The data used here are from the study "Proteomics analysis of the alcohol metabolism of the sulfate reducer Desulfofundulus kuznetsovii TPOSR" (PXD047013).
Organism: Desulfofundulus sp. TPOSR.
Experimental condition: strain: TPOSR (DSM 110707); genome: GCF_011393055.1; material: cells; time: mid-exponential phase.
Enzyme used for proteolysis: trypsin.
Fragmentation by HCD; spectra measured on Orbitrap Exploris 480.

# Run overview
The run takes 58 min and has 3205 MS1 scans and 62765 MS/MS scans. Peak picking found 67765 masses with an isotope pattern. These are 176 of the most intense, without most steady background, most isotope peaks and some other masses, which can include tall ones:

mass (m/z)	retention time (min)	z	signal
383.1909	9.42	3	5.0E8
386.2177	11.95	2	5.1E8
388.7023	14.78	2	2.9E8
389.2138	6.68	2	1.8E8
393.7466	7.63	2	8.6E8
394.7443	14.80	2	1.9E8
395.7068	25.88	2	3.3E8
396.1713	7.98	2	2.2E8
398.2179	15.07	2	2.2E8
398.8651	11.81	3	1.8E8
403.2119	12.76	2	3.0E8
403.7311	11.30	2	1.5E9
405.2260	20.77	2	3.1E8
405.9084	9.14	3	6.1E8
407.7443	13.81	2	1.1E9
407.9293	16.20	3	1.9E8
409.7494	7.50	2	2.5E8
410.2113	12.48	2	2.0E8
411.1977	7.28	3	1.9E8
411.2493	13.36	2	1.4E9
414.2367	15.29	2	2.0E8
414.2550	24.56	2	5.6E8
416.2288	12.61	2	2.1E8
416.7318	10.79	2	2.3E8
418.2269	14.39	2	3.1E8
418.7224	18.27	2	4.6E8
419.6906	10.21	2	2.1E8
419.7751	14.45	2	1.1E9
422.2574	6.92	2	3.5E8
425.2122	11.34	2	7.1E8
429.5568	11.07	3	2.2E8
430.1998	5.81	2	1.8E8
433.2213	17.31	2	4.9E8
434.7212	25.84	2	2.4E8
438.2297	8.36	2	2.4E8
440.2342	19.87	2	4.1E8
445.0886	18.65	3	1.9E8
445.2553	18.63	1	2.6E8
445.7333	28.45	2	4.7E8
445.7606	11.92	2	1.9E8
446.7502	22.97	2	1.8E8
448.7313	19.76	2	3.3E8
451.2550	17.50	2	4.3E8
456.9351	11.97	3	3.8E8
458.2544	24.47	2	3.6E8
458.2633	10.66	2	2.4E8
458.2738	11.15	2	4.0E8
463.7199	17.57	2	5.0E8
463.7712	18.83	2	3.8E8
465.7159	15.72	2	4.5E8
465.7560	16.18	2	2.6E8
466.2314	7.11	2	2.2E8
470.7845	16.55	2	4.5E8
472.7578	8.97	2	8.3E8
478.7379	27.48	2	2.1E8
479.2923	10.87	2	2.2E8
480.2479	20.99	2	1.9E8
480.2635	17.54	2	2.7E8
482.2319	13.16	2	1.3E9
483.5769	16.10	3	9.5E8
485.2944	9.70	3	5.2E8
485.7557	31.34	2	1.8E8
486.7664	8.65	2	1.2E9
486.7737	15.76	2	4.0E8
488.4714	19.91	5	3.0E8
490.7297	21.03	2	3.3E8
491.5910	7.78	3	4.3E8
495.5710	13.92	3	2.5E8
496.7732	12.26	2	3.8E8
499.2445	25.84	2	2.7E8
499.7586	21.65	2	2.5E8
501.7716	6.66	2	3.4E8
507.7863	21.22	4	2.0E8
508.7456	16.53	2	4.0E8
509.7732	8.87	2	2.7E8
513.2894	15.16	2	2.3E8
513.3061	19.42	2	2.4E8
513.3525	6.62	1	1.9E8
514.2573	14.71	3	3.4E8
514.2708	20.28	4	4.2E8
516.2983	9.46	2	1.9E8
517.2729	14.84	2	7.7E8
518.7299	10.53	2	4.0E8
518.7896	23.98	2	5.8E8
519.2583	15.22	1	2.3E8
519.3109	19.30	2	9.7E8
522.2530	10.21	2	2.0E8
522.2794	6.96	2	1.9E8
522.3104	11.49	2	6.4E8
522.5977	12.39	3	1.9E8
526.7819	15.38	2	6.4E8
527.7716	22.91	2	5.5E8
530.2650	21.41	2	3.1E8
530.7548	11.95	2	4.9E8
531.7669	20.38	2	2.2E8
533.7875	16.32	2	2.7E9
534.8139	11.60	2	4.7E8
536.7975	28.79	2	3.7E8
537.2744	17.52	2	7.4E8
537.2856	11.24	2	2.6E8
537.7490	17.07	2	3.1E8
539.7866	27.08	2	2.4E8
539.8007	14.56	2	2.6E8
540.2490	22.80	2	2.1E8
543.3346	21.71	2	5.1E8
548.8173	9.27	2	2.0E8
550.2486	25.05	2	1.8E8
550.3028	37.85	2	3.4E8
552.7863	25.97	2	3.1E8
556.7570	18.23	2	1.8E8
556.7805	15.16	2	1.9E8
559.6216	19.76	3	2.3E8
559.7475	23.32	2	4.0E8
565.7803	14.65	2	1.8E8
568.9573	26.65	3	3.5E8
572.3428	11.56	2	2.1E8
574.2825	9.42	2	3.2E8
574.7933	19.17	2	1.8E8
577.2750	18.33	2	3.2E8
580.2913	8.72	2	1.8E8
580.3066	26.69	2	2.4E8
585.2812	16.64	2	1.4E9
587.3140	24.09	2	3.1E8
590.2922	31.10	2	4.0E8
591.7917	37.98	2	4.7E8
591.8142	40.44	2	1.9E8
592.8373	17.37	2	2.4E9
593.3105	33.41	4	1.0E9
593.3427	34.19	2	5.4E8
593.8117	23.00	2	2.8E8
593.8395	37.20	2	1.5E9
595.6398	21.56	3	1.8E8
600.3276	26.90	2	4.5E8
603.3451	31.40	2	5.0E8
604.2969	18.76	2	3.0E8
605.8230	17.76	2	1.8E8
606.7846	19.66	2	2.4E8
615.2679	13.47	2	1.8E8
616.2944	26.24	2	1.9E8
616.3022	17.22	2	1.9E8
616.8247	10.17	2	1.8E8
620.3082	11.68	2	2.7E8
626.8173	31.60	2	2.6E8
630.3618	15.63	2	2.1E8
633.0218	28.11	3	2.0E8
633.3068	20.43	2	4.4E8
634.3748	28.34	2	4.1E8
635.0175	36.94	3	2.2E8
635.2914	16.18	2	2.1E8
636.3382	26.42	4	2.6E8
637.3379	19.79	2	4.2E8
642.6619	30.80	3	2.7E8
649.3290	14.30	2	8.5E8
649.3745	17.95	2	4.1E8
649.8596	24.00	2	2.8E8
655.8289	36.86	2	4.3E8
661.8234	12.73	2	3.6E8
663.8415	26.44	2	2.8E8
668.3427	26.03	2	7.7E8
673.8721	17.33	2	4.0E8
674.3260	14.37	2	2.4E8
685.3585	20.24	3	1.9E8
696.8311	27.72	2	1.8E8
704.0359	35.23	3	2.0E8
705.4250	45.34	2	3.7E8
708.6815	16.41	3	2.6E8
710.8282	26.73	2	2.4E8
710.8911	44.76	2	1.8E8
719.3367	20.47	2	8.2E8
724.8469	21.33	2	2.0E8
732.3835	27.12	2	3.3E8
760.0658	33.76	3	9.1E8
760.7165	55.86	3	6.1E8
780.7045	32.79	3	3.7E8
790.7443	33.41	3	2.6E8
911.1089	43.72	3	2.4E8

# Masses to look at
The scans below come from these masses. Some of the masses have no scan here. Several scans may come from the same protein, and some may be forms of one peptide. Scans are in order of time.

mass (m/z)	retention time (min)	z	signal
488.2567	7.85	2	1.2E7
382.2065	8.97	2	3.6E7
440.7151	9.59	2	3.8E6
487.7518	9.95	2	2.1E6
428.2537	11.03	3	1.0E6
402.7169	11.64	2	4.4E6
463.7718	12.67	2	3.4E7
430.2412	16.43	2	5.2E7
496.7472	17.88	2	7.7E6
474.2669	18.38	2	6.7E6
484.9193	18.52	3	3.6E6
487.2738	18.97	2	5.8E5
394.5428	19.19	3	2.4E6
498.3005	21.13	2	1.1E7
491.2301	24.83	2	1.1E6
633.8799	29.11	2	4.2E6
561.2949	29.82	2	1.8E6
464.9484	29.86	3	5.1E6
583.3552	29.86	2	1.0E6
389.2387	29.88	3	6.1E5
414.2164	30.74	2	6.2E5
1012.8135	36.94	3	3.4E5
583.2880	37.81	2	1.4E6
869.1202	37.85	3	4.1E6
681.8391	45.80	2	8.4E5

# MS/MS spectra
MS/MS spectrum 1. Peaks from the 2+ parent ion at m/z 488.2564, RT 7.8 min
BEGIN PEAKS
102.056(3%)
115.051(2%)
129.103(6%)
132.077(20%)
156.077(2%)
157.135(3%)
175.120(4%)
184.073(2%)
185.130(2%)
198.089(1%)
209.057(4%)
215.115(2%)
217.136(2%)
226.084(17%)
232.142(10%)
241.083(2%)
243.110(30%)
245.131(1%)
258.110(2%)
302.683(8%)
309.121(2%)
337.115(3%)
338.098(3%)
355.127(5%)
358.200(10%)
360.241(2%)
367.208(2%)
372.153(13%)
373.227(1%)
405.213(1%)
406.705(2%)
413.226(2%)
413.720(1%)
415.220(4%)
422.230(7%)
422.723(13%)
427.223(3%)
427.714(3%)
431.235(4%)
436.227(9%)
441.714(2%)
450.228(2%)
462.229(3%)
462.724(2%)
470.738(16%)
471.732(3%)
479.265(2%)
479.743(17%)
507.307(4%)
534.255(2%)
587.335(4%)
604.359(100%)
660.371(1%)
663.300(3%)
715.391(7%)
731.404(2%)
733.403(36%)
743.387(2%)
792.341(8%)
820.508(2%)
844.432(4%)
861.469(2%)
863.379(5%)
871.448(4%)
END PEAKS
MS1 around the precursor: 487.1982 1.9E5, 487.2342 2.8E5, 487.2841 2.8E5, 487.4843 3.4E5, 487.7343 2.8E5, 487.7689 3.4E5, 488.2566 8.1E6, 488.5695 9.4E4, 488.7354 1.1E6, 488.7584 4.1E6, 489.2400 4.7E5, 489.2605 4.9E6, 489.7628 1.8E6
Annotated peaks: imm(E) (102.056), y1 (175.120), a2 (215.115), PF-CO internal (217.136), b2-NH3 (226.084), y2 (232.142), b2 (243.110), PF internal (245.131), QE internal (258.110), y5^2+ (302.683), b3-NH3 (355.127), y6-H2O^2+ (358.200), y3 (360.241), y6^2+ (367.208), b3 (372.153), PFK internal (373.227), y7-H2O^2+ (422.230), y7-NH3^2+ (422.723), y7^2+ (431.235), p-NH3^2+ (479.743), y4 (507.307), y5-NH3 (587.335), y5 (604.359), y6-H2O (715.391), y6 (733.403), y7-NH3 (844.432), y7 (861.469)
Shortlist: {"NQEPFKGR": 0.99}
Source protein: Maltodextrin phosphorylase (SAMN02745219_00188, A0A1M6AL29, Desulfofundulus thermosubterraneus)

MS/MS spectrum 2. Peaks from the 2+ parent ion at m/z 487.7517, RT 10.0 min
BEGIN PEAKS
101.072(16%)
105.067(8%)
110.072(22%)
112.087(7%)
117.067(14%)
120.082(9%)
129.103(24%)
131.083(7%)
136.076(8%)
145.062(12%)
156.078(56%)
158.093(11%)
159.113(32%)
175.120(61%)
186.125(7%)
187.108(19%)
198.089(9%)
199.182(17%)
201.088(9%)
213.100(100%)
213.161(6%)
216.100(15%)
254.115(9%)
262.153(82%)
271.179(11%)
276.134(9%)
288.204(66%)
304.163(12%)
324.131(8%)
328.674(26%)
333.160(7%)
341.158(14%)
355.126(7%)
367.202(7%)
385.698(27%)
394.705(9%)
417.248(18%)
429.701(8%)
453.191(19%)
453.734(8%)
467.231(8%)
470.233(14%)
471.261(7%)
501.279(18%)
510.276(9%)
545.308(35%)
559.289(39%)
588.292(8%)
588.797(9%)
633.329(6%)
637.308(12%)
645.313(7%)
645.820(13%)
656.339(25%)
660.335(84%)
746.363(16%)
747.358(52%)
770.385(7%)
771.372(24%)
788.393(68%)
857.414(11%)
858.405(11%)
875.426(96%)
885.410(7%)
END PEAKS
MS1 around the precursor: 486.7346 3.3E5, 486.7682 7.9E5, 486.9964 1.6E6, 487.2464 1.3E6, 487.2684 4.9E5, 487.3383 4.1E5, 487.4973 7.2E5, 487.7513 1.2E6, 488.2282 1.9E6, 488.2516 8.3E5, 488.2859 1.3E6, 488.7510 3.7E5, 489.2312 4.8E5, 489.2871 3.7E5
Annotated peaks: imm(Q) (101.072), imm(R-NH3) (112.087), y1-NH3 (158.093), a2 (159.113), y1 (175.120), b2 (187.108), y2 (304.163), y6-H2O^2+ (385.698), y6^2+ (394.705), y3 (417.248), y7-NH3^2+ (429.701), y4 (545.308), y5 (660.335), y6-H2O (770.385), y6-NH3 (771.372), y6 (788.393), y7-H2O (857.414), y7-NH3 (858.405), y7 (875.426)
Shortlist: {"VSQDQLER": 0.99}
Source protein: Maltodextrin phosphorylase (SAMN02745219_00188, A0A1M6AL29, Desulfofundulus thermosubterraneus)

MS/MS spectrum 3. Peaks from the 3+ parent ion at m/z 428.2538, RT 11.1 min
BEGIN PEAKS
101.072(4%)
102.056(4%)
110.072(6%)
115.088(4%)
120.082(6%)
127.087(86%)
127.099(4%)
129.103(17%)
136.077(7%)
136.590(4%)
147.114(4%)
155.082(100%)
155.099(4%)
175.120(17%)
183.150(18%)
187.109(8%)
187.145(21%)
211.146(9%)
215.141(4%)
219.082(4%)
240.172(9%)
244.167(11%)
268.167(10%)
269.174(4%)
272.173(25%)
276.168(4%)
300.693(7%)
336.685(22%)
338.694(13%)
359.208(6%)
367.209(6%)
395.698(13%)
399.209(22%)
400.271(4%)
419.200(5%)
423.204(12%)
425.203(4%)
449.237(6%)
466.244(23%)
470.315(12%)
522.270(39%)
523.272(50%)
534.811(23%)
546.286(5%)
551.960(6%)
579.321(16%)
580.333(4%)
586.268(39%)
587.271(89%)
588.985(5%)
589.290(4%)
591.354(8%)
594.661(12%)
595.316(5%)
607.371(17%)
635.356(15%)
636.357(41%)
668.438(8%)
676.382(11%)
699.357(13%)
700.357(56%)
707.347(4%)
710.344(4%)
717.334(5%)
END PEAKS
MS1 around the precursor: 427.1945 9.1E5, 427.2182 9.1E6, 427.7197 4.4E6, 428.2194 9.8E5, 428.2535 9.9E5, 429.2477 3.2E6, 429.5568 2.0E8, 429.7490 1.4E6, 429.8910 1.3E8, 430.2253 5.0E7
Annotated peaks: imm(Q) (101.072), imm(H) (110.072), imm(Y) (136.077), y1 (175.120), a2 (187.145), b2 (215.141), y5^2+ (338.694), y3 (466.244), b4 (470.315), y8^2+ (534.811), y9^2+ (591.354), b5 (607.371), y5 (676.382)
Shortlist: {"TLVRHPLYQR": 0.99}
Source protein: Small ribosomal subunit protein uS17 (rpsQ, A0A1M6G8N6, Desulfofundulus thermosubterraneus)

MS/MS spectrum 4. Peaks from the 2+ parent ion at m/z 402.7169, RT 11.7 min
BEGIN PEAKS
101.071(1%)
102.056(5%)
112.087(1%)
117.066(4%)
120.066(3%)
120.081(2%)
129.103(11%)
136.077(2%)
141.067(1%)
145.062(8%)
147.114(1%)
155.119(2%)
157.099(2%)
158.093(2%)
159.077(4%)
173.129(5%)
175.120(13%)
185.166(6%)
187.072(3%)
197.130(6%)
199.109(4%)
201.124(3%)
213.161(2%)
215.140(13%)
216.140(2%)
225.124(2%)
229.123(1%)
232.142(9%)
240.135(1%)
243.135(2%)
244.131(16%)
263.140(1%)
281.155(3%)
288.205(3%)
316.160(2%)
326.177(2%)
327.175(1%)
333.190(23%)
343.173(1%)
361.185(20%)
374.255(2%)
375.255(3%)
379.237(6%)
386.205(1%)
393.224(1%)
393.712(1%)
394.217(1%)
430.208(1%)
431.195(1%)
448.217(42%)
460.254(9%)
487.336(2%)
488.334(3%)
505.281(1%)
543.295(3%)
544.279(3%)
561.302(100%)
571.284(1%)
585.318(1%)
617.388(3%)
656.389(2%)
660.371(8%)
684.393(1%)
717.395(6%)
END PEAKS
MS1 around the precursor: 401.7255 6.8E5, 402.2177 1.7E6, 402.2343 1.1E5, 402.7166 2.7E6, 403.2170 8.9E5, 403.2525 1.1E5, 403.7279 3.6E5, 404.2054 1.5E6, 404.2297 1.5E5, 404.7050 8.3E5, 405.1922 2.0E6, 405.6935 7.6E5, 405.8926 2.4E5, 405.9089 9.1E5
Annotated peaks: imm(R-NH3) (112.087), a2 (117.066), GV-CO internal (129.103), SA-H2O internal (141.067), b2 (145.062), GV internal (157.099), y1-NH3 (158.093), SA internal (159.077), y1 (175.120), VL-CO internal (185.166), VL internal (213.161), b3 (244.131), y5^2+ (281.155), y3-NH3 (316.160), y3 (333.190), p-H2O^2+ (393.712), p-H2O^2+ M+1 (394.217), y4-H2O (430.208), y4-NH3 (431.195), y4 (448.217), y5-H2O (543.295), y5-NH3 (544.279), y5 (561.302), y6 (660.371), y7 (717.395)
Shortlist: {"SGVLDSAR": 0.99}
Source protein: Malate dehydrogenase (mdh, A0A1M6BJ77, Desulfofundulus thermosubterraneus)

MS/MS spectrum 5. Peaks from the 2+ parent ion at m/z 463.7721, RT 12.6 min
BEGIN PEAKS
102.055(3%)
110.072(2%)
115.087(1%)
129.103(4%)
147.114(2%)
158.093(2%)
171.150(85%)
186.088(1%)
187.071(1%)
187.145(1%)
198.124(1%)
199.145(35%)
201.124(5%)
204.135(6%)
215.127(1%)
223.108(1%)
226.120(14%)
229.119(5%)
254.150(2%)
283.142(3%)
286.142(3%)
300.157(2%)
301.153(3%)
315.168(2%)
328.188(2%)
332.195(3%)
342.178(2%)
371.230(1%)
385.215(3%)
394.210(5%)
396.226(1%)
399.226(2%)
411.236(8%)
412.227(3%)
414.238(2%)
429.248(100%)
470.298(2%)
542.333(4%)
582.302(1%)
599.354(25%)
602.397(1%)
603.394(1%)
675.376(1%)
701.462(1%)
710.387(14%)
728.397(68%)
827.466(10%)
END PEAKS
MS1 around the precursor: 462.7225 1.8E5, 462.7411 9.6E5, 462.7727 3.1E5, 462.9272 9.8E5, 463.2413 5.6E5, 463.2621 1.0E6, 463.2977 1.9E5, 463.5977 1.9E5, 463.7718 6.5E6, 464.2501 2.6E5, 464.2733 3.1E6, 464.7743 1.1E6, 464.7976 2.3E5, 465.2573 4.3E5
Annotated peaks: imm(E) (102.055), y1-H2O (129.103), y1 (147.114), QG-CO internal (158.093), a2 (171.150), QG internal (186.088), EG internal (187.071), PQ-CO internal (198.124), b2 (199.145), VE-CO internal (201.124), y2 (204.135), y4^2+ (215.127), PQ internal (226.120), VE internal (229.119), PQG internal (283.142), VEG internal (286.142), EGI internal (300.157), y3-NH3 (315.168), b3 (328.188), y3 (332.195), GIPQ internal (396.226), VEGI internal (399.226), y4-H2O (411.236), y8^2+ (414.238), y4 (429.248), y5 (542.333), y6 (599.354), y7-H2O (710.387), y7 (728.397), y8 (827.466)
Shortlist: {"VVEGIPQGK": 0.99}
Source protein: Malate dehydrogenase (mdh, A0A1M6BJ77, Desulfofundulus thermosubterraneus)

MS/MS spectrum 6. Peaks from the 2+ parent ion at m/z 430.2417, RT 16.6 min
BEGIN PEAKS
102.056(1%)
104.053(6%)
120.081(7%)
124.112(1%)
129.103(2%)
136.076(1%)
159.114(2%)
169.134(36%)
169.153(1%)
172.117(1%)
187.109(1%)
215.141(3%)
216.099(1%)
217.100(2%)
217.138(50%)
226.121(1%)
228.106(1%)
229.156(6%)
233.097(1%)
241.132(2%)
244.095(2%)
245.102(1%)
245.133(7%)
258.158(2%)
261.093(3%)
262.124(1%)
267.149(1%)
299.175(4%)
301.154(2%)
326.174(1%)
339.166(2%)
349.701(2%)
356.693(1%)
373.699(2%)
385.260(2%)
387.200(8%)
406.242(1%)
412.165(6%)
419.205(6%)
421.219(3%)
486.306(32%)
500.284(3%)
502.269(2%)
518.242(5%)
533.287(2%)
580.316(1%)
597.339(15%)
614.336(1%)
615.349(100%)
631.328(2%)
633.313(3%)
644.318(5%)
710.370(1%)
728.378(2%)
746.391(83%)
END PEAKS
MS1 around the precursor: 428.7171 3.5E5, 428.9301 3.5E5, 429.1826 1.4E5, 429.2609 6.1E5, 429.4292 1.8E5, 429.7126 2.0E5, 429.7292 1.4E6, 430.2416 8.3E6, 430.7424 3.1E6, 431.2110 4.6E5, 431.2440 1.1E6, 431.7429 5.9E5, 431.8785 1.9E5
Annotated peaks: imm(E) (102.056), imm(M) (104.053), a2 (217.138), y2 (229.156), ME-CO internal (233.097), b2 (245.133), TR internal (258.158), ME internal (261.093), y5-H2O^2+ (299.175), y6^2+ (373.699), y3 (385.260), ETR internal (387.200), y4 (486.306), METR internal (518.242), y5-H2O (597.339), y5 (615.349), b5 (631.328), b6-H2O (710.370), b6 (728.378), y6 (746.391)
Shortlist: {"IMETRPL": 0.99}
Source protein: Small ribosomal subunit protein uS17 (rpsQ, A0A1M6G8N6, Desulfofundulus thermosubterraneus)

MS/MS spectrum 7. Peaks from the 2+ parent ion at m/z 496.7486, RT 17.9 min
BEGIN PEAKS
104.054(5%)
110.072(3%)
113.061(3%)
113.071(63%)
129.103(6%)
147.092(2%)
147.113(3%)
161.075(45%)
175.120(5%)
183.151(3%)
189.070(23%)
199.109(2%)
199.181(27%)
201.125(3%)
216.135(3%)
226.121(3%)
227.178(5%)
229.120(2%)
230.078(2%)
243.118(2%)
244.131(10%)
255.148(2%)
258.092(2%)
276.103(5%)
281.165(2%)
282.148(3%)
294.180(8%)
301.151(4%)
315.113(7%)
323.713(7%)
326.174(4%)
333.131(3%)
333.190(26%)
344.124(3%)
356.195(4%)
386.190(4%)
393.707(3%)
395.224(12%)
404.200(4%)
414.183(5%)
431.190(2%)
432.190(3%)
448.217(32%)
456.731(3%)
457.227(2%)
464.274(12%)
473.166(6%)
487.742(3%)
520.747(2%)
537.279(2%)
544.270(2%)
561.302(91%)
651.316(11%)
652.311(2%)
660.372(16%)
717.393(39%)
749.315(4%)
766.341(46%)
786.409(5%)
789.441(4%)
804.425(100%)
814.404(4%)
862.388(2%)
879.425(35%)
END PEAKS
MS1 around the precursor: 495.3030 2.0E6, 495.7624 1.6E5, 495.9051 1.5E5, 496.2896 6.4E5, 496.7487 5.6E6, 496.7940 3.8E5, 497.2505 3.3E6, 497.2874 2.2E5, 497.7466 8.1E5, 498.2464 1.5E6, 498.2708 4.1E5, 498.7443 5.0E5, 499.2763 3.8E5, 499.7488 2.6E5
Against scan 4, this peptide measures about 188.06 Da heavier. Recurring here: scan 4's y1, y3, y4, y5, y6 and y7. Shifted by that mass: scan 4's b3 to 432.190 (b5 here).
Annotated peaks: imm(M) (104.054), a2 (161.075), y1 (175.120), b2 (189.070), LD-CO internal (201.125), SGV-H2O internal (226.121), LD internal (229.120), SGV internal (244.131), b3-H2O (258.092), b3 (276.103), b4-H2O (315.113), y3 (333.190), y8-H2O^2+ (393.707), a5 (404.200), b5-H2O (414.183), y4-NH3 (431.190), b5 (432.190), y4 (448.217), p-H2O^2+ (487.742), y5-NH3 (544.270), y5 (561.302), y6 (660.372), y7 (717.393), y8-H2O (786.409), y8 (804.425)
Shortlist: {"GMSGVLDSAR": 0.99}
Source protein: Malate dehydrogenase (mdh, A0A1M6BJ77, Desulfofundulus thermosubterraneus)

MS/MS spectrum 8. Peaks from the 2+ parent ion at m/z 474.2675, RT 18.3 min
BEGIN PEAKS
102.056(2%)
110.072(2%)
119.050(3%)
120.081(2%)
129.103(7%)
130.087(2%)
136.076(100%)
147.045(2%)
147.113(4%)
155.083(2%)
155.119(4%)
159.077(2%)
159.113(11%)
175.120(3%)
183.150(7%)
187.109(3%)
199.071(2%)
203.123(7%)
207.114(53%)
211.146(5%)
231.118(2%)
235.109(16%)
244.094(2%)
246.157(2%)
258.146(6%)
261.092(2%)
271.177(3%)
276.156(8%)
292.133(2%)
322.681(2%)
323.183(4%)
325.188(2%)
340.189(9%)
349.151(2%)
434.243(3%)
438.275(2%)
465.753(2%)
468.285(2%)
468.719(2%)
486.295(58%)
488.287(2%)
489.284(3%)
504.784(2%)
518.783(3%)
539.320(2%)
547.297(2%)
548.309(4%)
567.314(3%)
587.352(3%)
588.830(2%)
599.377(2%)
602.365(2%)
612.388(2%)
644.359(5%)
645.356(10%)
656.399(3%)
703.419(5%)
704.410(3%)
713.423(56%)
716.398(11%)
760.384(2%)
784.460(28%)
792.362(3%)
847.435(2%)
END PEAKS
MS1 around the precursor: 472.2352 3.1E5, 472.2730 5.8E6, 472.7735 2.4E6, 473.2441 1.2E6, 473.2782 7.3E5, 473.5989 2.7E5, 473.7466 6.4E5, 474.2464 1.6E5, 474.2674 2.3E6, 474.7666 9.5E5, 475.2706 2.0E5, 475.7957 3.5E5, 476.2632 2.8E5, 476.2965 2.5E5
Annotated peaks: imm(E) (102.056), y1-H2O (129.103), y1-NH3 (130.087), imm(Y) (136.076), y1 (147.113), IP-CO internal (183.150), a2 (207.114), IP internal (211.146), b2 (235.109), y2-H2O (258.146), y2 (276.156), b3 (292.133), GGIP internal (325.188), PIE internal (340.189), b4 (349.151), p-NH3^2+ (465.753), y4-H2O (468.285), y4 (486.295), y5 (599.377), y6 (656.399), y7 (713.423), y8 (784.460)
Shortlist: {"YAGGIPIEK": 0.99}
Source protein: Malate dehydrogenase (mdh, A0A1M6BJ77, Desulfofundulus thermosubterraneus)

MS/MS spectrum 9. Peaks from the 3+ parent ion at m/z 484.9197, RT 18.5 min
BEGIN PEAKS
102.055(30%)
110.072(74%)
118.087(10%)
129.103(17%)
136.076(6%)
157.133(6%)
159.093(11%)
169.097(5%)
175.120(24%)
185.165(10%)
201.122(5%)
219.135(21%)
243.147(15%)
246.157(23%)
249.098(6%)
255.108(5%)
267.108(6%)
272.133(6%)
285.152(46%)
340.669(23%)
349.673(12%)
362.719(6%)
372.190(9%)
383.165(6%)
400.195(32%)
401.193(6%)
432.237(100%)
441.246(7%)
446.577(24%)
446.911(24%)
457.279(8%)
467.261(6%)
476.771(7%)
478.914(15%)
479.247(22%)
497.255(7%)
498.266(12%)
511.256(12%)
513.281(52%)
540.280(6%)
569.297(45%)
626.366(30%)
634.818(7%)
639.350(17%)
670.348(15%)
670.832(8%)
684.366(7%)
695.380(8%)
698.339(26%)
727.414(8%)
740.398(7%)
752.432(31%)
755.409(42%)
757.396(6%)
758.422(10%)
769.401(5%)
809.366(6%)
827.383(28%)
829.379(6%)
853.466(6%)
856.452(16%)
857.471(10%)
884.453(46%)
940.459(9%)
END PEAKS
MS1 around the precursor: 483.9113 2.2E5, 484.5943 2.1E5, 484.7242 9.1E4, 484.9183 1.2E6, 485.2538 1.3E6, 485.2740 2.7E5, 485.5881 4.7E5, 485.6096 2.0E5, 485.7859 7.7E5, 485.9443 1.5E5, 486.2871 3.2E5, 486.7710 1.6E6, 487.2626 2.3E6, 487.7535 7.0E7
Annotated peaks: imm(E) (102.055), imm(H) (110.072), imm(W) (159.093), y1 (175.120), y2 (246.157), EH-H2O internal (249.098), b2-NH3 (255.108), EH internal (267.108), y4^2+ (285.152), y5-H2O^2+ (340.669), y5^2+ (349.673), b3-NH3 (383.165), b3 (400.195), y3 (432.237), y10^3+ (446.577), y10^3+ M+1 (446.911), p-H2O^3+ (478.914), p-NH3^3+ (479.247), b8^2+ (511.256), b4 (513.281), y4 (569.297), b5 (626.366), y5 (698.339), a6 (727.414), b6 (755.409), y6-H2O (809.366), y6 (827.383), a7 (856.452), b7 (884.453), y7 (940.459)
Shortlist: {"DRQILEEHWAR": 0.99}
Source protein: Precorrin-2 C20-methyltransferase (SAMN02745219_00953, A0A1M6DKB7, Desulfofundulus thermosubterraneus)

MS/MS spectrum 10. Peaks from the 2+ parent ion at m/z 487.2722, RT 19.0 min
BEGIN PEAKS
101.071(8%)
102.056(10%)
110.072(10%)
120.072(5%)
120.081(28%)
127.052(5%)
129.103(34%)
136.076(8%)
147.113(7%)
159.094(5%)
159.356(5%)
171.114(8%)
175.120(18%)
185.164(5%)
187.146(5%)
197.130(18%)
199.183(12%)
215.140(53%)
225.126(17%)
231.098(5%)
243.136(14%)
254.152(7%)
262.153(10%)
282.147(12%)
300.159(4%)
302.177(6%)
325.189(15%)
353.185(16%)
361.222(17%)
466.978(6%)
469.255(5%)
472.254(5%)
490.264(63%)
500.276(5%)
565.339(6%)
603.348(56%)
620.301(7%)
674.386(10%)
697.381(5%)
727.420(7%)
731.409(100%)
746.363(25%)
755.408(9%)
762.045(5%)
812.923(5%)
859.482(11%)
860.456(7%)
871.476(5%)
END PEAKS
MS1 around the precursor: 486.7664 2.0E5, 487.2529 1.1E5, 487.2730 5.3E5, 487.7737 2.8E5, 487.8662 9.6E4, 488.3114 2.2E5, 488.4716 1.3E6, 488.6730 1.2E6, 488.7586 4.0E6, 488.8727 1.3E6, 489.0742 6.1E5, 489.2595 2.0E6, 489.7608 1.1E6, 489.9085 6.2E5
Annotated peaks: a1 (102.056), LG internal (171.114), y1 (175.120), a2 (215.140), b2-H2O (225.126), b2 (243.136), y2 (262.153), b3-H2O (282.147), b3 (300.159), y5^2+ (302.177), b4-H2O (353.185), y3 (361.222), y4-H2O (472.254), y4 (490.264), y5 (603.348), y6 (674.386), y7 (731.409)
Shortlist: {"ELGAIEVSR": 0.99}
Source protein: GNAT family N-acetyltransferase (GFC01_17315, A0A6N7IWJ2, Desulfofundulus thermobenzoicus)

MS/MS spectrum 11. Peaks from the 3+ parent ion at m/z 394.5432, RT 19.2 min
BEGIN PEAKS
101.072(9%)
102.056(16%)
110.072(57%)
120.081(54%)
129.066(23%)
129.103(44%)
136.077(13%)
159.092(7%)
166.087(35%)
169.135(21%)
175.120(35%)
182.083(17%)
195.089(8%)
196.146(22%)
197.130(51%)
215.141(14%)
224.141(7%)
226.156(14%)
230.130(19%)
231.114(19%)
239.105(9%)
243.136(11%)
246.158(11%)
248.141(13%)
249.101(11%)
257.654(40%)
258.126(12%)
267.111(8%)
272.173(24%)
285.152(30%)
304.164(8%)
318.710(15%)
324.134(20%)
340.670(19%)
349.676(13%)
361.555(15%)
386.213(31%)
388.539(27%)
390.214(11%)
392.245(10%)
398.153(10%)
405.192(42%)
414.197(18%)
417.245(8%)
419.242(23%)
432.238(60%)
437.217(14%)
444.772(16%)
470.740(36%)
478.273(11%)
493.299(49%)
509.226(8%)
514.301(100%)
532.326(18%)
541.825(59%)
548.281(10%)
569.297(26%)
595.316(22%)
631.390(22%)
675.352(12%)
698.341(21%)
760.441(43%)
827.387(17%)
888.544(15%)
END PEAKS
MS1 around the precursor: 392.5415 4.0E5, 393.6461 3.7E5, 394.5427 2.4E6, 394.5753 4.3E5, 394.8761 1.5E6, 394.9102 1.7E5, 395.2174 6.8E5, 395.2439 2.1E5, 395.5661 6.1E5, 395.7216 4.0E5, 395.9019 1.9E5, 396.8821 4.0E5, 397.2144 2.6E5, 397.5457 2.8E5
Compared with scan 9, the neutral mass is about 271.13 Da lighter. Shared peaks include scan 9's y1, y2, y3, y4, y4^2+, y5, y5^2+ and y6.
Annotated peaks: a1 (101.072), imm(E) (102.056), imm(H) (110.072), imm(W) (159.092), y1 (175.120), b2-H2O (224.141), y2 (246.158), y4^2+ (285.152), y5-H2O^2+ (340.670), y5^2+ (349.676), p-H2O^3+ (388.539), y6-H2O^2+ (405.192), y6^2+ (414.197), y3 (432.238), y7^2+ (470.740), y4 (569.297), b5-H2O (595.316), y5 (698.341), y6 (827.387)
Shortlist: {"QILEEHWAR": 0.99}
Source protein: Precorrin-2 C20-methyltransferase (SAMN02745219_00953, A0A1M6DKB7, Desulfofundulus thermosubterraneus)

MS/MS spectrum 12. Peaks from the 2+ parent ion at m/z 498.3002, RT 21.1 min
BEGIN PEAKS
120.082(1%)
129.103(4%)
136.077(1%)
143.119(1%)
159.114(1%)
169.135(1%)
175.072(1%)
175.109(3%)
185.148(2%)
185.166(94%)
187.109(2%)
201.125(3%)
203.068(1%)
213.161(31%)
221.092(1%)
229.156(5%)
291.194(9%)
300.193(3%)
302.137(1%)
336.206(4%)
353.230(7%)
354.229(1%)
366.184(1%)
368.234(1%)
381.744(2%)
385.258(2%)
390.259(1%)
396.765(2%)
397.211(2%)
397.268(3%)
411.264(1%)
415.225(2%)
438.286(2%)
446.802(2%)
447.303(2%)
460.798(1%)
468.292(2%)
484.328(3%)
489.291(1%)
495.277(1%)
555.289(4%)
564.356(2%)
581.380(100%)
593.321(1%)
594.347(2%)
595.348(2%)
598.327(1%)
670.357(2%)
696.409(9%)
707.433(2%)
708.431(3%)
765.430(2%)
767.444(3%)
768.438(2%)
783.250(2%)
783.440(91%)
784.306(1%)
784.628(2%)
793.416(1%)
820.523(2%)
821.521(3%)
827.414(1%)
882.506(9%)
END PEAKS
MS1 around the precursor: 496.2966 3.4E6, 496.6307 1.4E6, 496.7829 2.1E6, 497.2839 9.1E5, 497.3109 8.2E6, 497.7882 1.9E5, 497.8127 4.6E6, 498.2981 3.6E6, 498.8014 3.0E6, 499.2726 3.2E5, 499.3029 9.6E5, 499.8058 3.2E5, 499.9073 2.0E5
Annotated peaks: VS-CO internal (159.114), SD-CO internal (175.072), a2 (185.166), VS internal (187.109), SD internal (203.068), b2 (213.161), y2 (229.156), y5^2+ (291.194), b3 (300.193), VSD internal (302.137), PVR internal (353.230), y3-NH3 (368.234), y3 (385.258), b4-H2O (397.211), b4 (415.225), y4 (484.328), p-H2O^2+ (489.291), y5-NH3 (564.356), y5 (581.380), y6 (696.409), y7-H2O (765.430), b7 (767.444), y7 (783.440), y8 (882.506)
Shortlist: {"LVSDPVRPI": 0.99}
Source protein: Maltodextrin phosphorylase (SAMN02745219_00188, A0A1M6AL29, Desulfofundulus thermosubterraneus)

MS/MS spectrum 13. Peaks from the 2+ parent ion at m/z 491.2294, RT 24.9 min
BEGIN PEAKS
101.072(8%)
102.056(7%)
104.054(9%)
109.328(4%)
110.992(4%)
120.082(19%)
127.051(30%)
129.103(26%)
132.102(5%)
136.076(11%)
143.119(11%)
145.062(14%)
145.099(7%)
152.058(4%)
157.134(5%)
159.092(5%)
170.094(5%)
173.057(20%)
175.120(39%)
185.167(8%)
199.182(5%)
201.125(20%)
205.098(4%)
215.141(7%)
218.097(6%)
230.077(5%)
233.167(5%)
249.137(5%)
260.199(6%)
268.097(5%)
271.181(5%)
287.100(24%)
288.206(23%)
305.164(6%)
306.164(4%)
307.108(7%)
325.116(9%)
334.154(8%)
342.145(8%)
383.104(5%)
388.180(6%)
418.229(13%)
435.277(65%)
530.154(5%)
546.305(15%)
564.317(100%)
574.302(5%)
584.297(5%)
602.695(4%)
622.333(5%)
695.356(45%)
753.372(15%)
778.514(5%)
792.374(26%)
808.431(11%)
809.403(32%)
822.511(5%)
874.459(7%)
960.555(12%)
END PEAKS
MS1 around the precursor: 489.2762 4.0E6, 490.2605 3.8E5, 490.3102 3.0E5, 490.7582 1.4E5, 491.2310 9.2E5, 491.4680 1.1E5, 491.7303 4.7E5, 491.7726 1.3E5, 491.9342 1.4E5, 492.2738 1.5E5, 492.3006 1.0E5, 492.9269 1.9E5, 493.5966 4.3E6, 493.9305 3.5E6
Annotated peaks: imm(E) (102.056), imm(M) (104.054), imm(F) (120.082), a2 (145.062), b2 (173.057), y1 (175.120), DN internal (230.077), y2-NH3 (271.181), b3 (287.100), y2 (288.206), y3 (435.277), b5-NH3 (530.154), y4-H2O (546.305), y4 (564.317), y5 (695.356), y6-NH3 (792.374), y6 (809.403)
Shortlist: {"GDNMEFLR": 0.99}
Source protein: Chemotaxis protein CheW (SAMN02745219_00455, A0A1M6BNE9, Desulfofundulus thermosubterraneus)

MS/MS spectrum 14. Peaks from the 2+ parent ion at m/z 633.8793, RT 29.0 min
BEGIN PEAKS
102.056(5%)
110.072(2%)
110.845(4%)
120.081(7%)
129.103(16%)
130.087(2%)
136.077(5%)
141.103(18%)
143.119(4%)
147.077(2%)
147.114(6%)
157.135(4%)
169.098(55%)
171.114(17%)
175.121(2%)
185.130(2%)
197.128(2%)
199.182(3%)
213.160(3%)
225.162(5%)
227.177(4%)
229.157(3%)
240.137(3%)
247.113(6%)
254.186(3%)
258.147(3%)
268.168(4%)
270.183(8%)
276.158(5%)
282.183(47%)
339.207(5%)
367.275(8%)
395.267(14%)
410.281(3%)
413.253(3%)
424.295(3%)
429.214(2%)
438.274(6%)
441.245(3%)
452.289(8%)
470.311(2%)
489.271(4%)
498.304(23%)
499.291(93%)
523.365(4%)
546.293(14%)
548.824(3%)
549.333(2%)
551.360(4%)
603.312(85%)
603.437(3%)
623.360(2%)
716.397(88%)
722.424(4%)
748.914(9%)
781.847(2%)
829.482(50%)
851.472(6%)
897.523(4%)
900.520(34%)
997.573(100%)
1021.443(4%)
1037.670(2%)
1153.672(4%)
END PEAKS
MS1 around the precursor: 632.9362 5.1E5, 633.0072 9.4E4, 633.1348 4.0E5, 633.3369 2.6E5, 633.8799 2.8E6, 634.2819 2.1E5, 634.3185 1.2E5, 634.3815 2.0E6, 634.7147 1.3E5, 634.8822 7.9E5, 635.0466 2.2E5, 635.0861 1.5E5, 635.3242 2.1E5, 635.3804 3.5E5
Annotated peaks: imm(E) (102.056), y1-H2O (129.103), y1-NH3 (130.087), PA-CO internal (141.103), a2 (143.119), y1 (147.114), AI-CO internal (157.135), PA internal (169.098), b2 (171.114), AI internal (185.130), VP internal (197.128), II-CO internal (199.182), II internal (227.177), y2-H2O (258.147), VPA internal (268.168), b3 (270.183), y2 (276.158), PAI internal (282.183), PAII internal (395.267), a5 (410.281), b5 (438.274), PAIIG internal (452.289), y5 (489.271), y11^2+ (499.291), a6 (523.365), y6 (546.293), y12^2+ (548.824), b6 (551.360), y7 (603.312), y8 (716.397), y9 (829.482), y10 (900.520), y11 (997.573), y13 (1153.672)
Shortlist: {"LGVPAIIGGGGVEK": 0.99}
Source protein: Malate dehydrogenase (mdh, A0A1M6BJ77, Desulfofundulus thermosubterraneus)

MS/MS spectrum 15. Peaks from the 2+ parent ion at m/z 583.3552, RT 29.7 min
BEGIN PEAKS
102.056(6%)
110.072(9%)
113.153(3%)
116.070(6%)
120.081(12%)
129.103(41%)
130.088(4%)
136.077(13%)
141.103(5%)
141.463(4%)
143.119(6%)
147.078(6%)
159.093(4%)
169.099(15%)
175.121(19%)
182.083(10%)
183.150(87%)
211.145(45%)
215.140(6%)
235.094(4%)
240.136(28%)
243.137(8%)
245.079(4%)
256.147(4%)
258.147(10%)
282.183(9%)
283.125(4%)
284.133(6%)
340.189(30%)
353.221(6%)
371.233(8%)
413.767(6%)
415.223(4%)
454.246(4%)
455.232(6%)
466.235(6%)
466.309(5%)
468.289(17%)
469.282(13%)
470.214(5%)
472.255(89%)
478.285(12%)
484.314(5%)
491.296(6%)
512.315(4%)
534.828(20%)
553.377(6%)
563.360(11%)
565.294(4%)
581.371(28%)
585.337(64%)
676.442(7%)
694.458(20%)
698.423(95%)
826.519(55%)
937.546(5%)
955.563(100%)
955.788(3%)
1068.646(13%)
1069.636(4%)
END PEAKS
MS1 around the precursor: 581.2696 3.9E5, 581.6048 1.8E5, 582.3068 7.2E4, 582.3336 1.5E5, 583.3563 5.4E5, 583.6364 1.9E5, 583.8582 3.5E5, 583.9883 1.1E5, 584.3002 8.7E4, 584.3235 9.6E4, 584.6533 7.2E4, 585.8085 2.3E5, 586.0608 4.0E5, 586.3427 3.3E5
Annotated peaks: imm(E) (102.056), PA-CO internal (141.103), PA internal (169.099), y1 (175.121), a2 (183.150), b2 (211.145), IE-CO internal (215.140), EK-H2O internal (240.136), IE internal (243.137), EK internal (258.147), b5-H2O^2+ (282.183), b3 (340.189), IEK-H2O internal (353.221), IEK internal (371.233), y7^2+ (413.767), y4-H2O (454.246), y4-NH3 (455.232), b4 (468.289), y8-H2O^2+ (469.282), y4 (472.255), y8^2+ (478.285), IEKL internal (484.314), y9^2+ (534.828), a5 (553.377), b5-H2O (563.360), b5 (581.371), y5 (585.337), b6-H2O (676.442), b6 (694.458), y6 (698.423), y7 (826.519), y8-H2O (937.546), y8 (955.563), y9 (1068.646)
Shortlist: {"PIEKLIPAER": 0.99}
Source protein: Malate dehydrogenase (mdh, A0A1M6BJ77, Desulfofundulus thermosubterraneus)

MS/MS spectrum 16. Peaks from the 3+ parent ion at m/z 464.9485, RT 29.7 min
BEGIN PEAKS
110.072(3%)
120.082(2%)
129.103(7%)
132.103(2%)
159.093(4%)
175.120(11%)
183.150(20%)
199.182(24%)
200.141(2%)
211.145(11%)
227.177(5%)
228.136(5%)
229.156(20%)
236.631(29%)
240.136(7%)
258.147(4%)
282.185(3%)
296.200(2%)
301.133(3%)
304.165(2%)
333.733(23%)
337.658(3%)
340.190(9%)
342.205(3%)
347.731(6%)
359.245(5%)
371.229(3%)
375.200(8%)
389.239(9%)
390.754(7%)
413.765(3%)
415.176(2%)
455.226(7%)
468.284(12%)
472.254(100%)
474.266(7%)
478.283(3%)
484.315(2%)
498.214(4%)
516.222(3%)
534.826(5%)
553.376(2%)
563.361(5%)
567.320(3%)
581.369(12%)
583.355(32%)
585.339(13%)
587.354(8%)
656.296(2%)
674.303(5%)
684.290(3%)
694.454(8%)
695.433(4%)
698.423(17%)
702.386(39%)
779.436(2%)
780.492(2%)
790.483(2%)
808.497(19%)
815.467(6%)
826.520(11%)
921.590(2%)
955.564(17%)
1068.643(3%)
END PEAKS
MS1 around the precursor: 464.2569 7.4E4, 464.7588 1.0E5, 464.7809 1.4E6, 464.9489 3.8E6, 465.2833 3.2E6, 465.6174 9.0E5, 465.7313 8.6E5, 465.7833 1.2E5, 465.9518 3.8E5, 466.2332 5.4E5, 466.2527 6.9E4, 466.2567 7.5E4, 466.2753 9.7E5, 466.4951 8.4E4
Against scan 15, the neutral mass is about 227.13 Da heavier. The two peak together, so the shorter may have broken off the longer in the ion source. The peaks in common include that scan's y5, y6, y7, y7^2+, y8, y8^2+, y9 and y9^2+. Shifted by that mass: scan 15's b3 to 567.320 (b6 here), b5 to 808.497 (b8 here), b6 to 921.590 (b9 here).
Annotated peaks: y1 (175.120), IP-CO internal (183.150), LI-CO internal (199.182), a3 (200.141), IP internal (211.145), LI internal (227.177), b3 (228.136), y4^2+ (236.631), EK-H2O internal (240.136), EK internal (258.147), IPA internal (282.185), y2 (304.165), PIE internal (340.190), IEK internal (371.229), y3 (375.200), y10^3+ (389.239), y7^2+ (413.765), y4-NH3 (455.226), PIEK internal (468.284), y4 (472.254), y8^2+ (478.283), IEKL internal (484.315), y9^2+ (534.826), b6 (567.320), PIEKL internal (581.369), y10^2+ (583.355), y5 (585.339), PIEKLI internal (694.454), y6 (698.423), b8-H2O (790.483), b8 (808.497), y7 (826.520), b9 (921.590), y8 (955.564), y9 (1068.643)
Shortlist: {"GGIPIEKLIPAER": 0.99}
Source protein: Malate dehydrogenase (mdh, A0A1M6BJ77, Desulfofundulus thermosubterraneus)

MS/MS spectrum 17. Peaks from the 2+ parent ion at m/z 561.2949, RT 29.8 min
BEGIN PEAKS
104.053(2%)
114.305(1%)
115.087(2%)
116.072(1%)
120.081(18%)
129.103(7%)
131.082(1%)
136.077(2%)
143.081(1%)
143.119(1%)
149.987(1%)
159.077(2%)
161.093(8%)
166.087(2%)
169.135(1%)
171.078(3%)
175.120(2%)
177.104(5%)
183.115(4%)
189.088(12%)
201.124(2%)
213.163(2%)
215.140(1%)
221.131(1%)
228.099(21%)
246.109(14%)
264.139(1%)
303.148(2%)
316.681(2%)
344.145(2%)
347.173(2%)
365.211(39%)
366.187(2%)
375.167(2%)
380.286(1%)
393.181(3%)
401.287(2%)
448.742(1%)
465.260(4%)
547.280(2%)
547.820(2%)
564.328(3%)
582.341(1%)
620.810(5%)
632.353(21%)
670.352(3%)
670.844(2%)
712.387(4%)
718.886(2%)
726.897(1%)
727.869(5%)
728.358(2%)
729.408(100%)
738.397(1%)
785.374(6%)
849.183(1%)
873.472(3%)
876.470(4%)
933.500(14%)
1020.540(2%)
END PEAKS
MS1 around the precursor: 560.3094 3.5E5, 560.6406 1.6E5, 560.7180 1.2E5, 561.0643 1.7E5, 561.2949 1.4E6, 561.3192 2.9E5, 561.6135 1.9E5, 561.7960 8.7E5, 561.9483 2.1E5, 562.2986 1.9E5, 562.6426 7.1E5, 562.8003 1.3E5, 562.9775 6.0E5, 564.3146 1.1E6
Annotated peaks: imm(F) (120.081), a2 (161.093), y1 (166.087), b2-H2O (171.078), b2 (189.088), b3-H2O (228.099), b3 (246.109), y5^2+ (316.681), y6^2+ (365.211), b4-H2O (375.167), b4 (393.181), PPNR internal (465.260), PPNRV internal (564.328), y5 (632.353), y6-NH3 (712.387), y6 (729.408), y7 (876.470), y8 (933.500), y9 (1020.540)
Shortlist: {"TSGFPPNRVF": 0.99}
Source protein: Malate dehydrogenase (mdh, A0A1M6BJ77, Desulfofundulus thermosubterraneus)

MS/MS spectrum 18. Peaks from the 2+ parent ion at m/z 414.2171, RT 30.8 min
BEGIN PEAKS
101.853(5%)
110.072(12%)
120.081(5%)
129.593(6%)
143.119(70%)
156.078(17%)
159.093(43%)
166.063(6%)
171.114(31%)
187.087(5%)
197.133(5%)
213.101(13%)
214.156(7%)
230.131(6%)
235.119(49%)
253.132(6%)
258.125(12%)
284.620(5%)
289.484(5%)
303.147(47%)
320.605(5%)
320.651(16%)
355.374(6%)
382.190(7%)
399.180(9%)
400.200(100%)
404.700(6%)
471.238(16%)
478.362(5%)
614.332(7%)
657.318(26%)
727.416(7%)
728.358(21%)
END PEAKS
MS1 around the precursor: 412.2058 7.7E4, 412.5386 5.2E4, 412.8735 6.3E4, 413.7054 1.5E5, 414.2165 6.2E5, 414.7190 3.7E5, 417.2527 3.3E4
Annotated peaks: imm(H) (110.072), imm(F) (120.081), a2 (143.119), imm(W) (159.093), b2 (171.114), AW-CO internal (230.131), PH internal (235.119), AW internal (258.125), y2 (303.147), y3-H2O (382.190), y3 (400.200), y4 (471.238), y5 (657.318), y6 (728.358)
Shortlist: {"VAWAPHF": 0.99}
Source protein: Maltodextrin phosphorylase (SAMN02745219_00188, A0A1M6AL29, Desulfofundulus thermosubterraneus)

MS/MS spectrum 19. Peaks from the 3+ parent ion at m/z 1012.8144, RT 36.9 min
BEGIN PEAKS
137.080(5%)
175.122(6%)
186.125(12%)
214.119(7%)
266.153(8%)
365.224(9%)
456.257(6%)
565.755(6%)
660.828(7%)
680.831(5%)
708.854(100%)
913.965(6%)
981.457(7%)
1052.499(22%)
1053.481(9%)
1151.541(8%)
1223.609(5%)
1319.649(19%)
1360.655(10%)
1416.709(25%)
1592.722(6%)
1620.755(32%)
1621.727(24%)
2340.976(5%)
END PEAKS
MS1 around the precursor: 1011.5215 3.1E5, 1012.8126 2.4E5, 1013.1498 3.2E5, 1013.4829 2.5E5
Annotated peaks: y1 (175.122), a2 (186.125), b2 (214.119), PPA internal (266.153), PPAV internal (365.224), b4 (456.257), b12^2+ (680.831), y13^2+ (708.854), y8 (981.457), y9 (1052.499), y19^2+ (1053.481), y10 (1151.541), y12 (1319.649), b12 (1360.655), y13 (1416.709), b14 (1620.755)
Shortlist: {"NVLEVGRYNADEMEPPAVAGDNMEFLR": 0.90}
Source protein: Chemotaxis protein CheW (SAMN02745219_00455, A0A1M6BNE9, Desulfofundulus thermosubterraneus)

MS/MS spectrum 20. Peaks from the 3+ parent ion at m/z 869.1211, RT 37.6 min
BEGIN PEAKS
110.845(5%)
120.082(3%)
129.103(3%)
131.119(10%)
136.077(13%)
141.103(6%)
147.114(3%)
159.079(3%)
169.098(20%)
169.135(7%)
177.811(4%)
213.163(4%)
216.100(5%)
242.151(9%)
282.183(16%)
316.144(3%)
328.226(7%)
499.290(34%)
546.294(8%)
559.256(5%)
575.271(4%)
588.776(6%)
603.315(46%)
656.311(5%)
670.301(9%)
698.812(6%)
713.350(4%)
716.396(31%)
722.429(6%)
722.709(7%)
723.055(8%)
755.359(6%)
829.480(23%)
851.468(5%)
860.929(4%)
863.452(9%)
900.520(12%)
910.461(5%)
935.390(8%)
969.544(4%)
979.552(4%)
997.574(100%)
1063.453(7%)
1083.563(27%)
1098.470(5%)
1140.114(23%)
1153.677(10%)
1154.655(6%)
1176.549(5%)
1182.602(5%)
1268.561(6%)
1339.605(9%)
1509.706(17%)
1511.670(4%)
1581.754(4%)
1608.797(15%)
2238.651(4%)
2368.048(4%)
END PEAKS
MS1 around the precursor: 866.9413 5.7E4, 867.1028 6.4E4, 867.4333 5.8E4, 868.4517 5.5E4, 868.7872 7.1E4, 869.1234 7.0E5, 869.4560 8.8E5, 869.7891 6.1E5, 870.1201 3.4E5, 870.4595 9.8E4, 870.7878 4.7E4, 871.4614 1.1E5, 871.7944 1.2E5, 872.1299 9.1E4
Compared with scan 14, this peptide measures about 1338.60 Da heavier. The peaks in common include that scan's y6, y7, y8, y9, y10, y11, y11^2+ and y13. Moved by the same mass: that scan's b2 to 1509.706 (b13 here), b3 to 1608.797 (b14 here).
Annotated peaks: y1-H2O (129.103), imm(Y) (136.077), PA-CO internal (141.103), y1 (147.114), PA internal (169.098), b2 (242.151), PAI internal (282.183), y11^2+ (499.290), y6 (546.294), b10^2+ (588.776), y7 (603.315), b11^2+ (670.301), y8 (716.396), b13^2+ (755.359), y9 (829.480), p-NH3^3+ (863.452), y10 (900.520), y11-H2O (979.552), y11 (997.574), b9 (1063.453), y13 (1153.677), b10 (1176.549), y23^2+ (1182.602), b11 (1339.605), b13 (1509.706), b14 (1608.797)
Shortlist: {"LQGEYGYHDIYLGVPAIIGGGGVEK": 0.99}
Source protein: Malate dehydrogenase (mdh, A0A1M6BJ77, Desulfofundulus thermosubterraneus)

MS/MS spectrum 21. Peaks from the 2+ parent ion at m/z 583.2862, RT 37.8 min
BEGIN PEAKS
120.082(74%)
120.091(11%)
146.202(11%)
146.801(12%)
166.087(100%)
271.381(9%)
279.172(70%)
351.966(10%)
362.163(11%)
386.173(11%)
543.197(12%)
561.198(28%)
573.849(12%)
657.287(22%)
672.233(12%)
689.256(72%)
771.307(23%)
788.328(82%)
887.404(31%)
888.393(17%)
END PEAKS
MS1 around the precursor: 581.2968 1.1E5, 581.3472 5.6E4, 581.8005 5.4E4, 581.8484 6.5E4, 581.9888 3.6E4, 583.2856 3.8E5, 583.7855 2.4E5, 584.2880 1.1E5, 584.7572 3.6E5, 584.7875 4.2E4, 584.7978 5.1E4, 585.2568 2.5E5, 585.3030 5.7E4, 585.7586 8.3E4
Annotated peaks: imm(F) (120.082), y1 (166.087), y2 (279.172), b5-H2O (543.197), b5 (561.198), b6-NH3 (672.233), b6 (689.256), b7-NH3 (771.307), b7 (788.328), b8 (887.404)
Shortlist: {"MGDEQQVVIF": 0.99}
Source protein: Chemotaxis protein CheW (SAMN02745219_00455, A0A1M6BNE9, Desulfofundulus thermosubterraneus)

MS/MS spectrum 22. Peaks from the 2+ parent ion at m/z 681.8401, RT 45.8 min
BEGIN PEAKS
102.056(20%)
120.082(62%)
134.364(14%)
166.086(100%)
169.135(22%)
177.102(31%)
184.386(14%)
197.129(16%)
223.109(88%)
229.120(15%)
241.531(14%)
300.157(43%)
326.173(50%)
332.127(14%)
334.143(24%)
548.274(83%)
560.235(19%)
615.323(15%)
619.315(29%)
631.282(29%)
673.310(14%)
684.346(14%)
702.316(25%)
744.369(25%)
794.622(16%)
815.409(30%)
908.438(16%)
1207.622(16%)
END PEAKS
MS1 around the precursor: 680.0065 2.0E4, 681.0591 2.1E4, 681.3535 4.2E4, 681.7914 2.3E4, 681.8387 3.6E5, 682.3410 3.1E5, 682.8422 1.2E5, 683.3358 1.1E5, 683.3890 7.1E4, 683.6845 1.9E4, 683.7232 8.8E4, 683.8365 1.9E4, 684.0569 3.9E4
Annotated peaks: imm(E) (102.056), imm(F) (120.082), y1 (166.086), PV-CO internal (169.135), PV internal (197.129), y2 (223.109), LD internal (229.120), b3 (300.157), PVE internal (326.173), MEA internal (332.127), y3-H2O (334.143), y5 (548.274), y6 (619.315), b6 (673.310), b7 (744.369), b8 (815.409)
Shortlist: {"ALDLMEAAPVEGF": 0.99}
Source protein: Malate dehydrogenase (mdh, A0A1M6BJ77, Desulfofundulus thermosubterraneus)

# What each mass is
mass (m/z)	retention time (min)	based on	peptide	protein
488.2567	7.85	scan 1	NQEPFKGR	Maltodextrin phosphorylase (A0A1M6AL29)
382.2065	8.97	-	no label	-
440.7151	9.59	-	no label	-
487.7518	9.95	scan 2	VSQDQLER	Maltodextrin phosphorylase (A0A1M6AL29)
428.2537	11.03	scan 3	TLVRHPLYQR	rpsQ
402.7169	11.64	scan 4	SGVLDSAR	mdh
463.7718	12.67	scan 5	VVEGIPQGK	mdh
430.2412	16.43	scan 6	IMETRPL	rpsQ
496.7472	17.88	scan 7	GMSGVLDSAR	mdh
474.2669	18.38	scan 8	YAGGIPIEK	mdh
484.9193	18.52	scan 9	DRQILEEHWAR	Precorrin-2 C20-methyltransferase (A0A1M6DKB7)
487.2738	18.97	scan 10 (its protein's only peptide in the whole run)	ELGAIEVSR	GNAT family N-acetyltransferase (A0A6N7IWJ2) (rests on one peptide)
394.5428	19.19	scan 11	QILEEHWAR	Precorrin-2 C20-methyltransferase (A0A1M6DKB7)
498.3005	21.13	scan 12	LVSDPVRPI	Maltodextrin phosphorylase (A0A1M6AL29)
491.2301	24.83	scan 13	GDNMEFLR	Chemotaxis protein CheW (A0A1M6BNE9)
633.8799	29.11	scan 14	LGVPAIIGGGGVEK	mdh
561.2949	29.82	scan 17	TSGFPPNRVF	mdh
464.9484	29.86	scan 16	GGIPIEKLIPAER	mdh
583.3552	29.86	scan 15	PIEKLIPAER	mdh
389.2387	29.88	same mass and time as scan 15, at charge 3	PIEKLIPAER	mdh
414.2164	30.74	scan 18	VAWAPHF	Maltodextrin phosphorylase (A0A1M6AL29)
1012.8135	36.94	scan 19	NVLEVGRYNADEMEPPAVAGDNMEFLR	Chemotaxis protein CheW (A0A1M6BNE9)
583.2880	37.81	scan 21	MGDEQQVVIF	Chemotaxis protein CheW (A0A1M6BNE9)
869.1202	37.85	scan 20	LQGEYGYHDIYLGVPAIIGGGGVEK	mdh
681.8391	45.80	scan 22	ALDLMEAAPVEGF	mdh

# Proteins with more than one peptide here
- Scans 1, 2, 12 and 18: 4 peptides of Maltodextrin phosphorylase (SAMN02745219_00188, A0A1M6AL29, Desulfofundulus thermosubterraneus). These scans cover residues 61-68, 522-530, 557-564 and 861-867 of its 867 residues.
- Scans 3 and 6: 2 peptides of Small ribosomal subunit protein uS17 (rpsQ, A0A1M6G8N6, Desulfofundulus thermosubterraneus). These scans cover residues 29-38 and 63-69 of its 87 residues.
- Scans 4, 5, 7, 8, 14, 15, 16, 17, 20 and 22: 10 peptides of Malate dehydrogenase (mdh, A0A1M6BJ77, Desulfofundulus thermosubterraneus). These scans cover residues 35-56, 133-152, 188-202 and 255-279 of its 310 residues.
- Scans 9 and 11: 2 peptides of Precorrin-2 C20-methyltransferase (SAMN02745219_00953, A0A1M6DKB7, Desulfofundulus thermosubterraneus). These scans cover residues 69-79 of its 236 residues.
- Scans 13, 19 and 21: 3 peptides of Chemotaxis protein CheW (SAMN02745219_00455, A0A1M6BNE9, Desulfofundulus thermosubterraneus). These scans cover residues 1-10 and 92-118 of its 137 residues.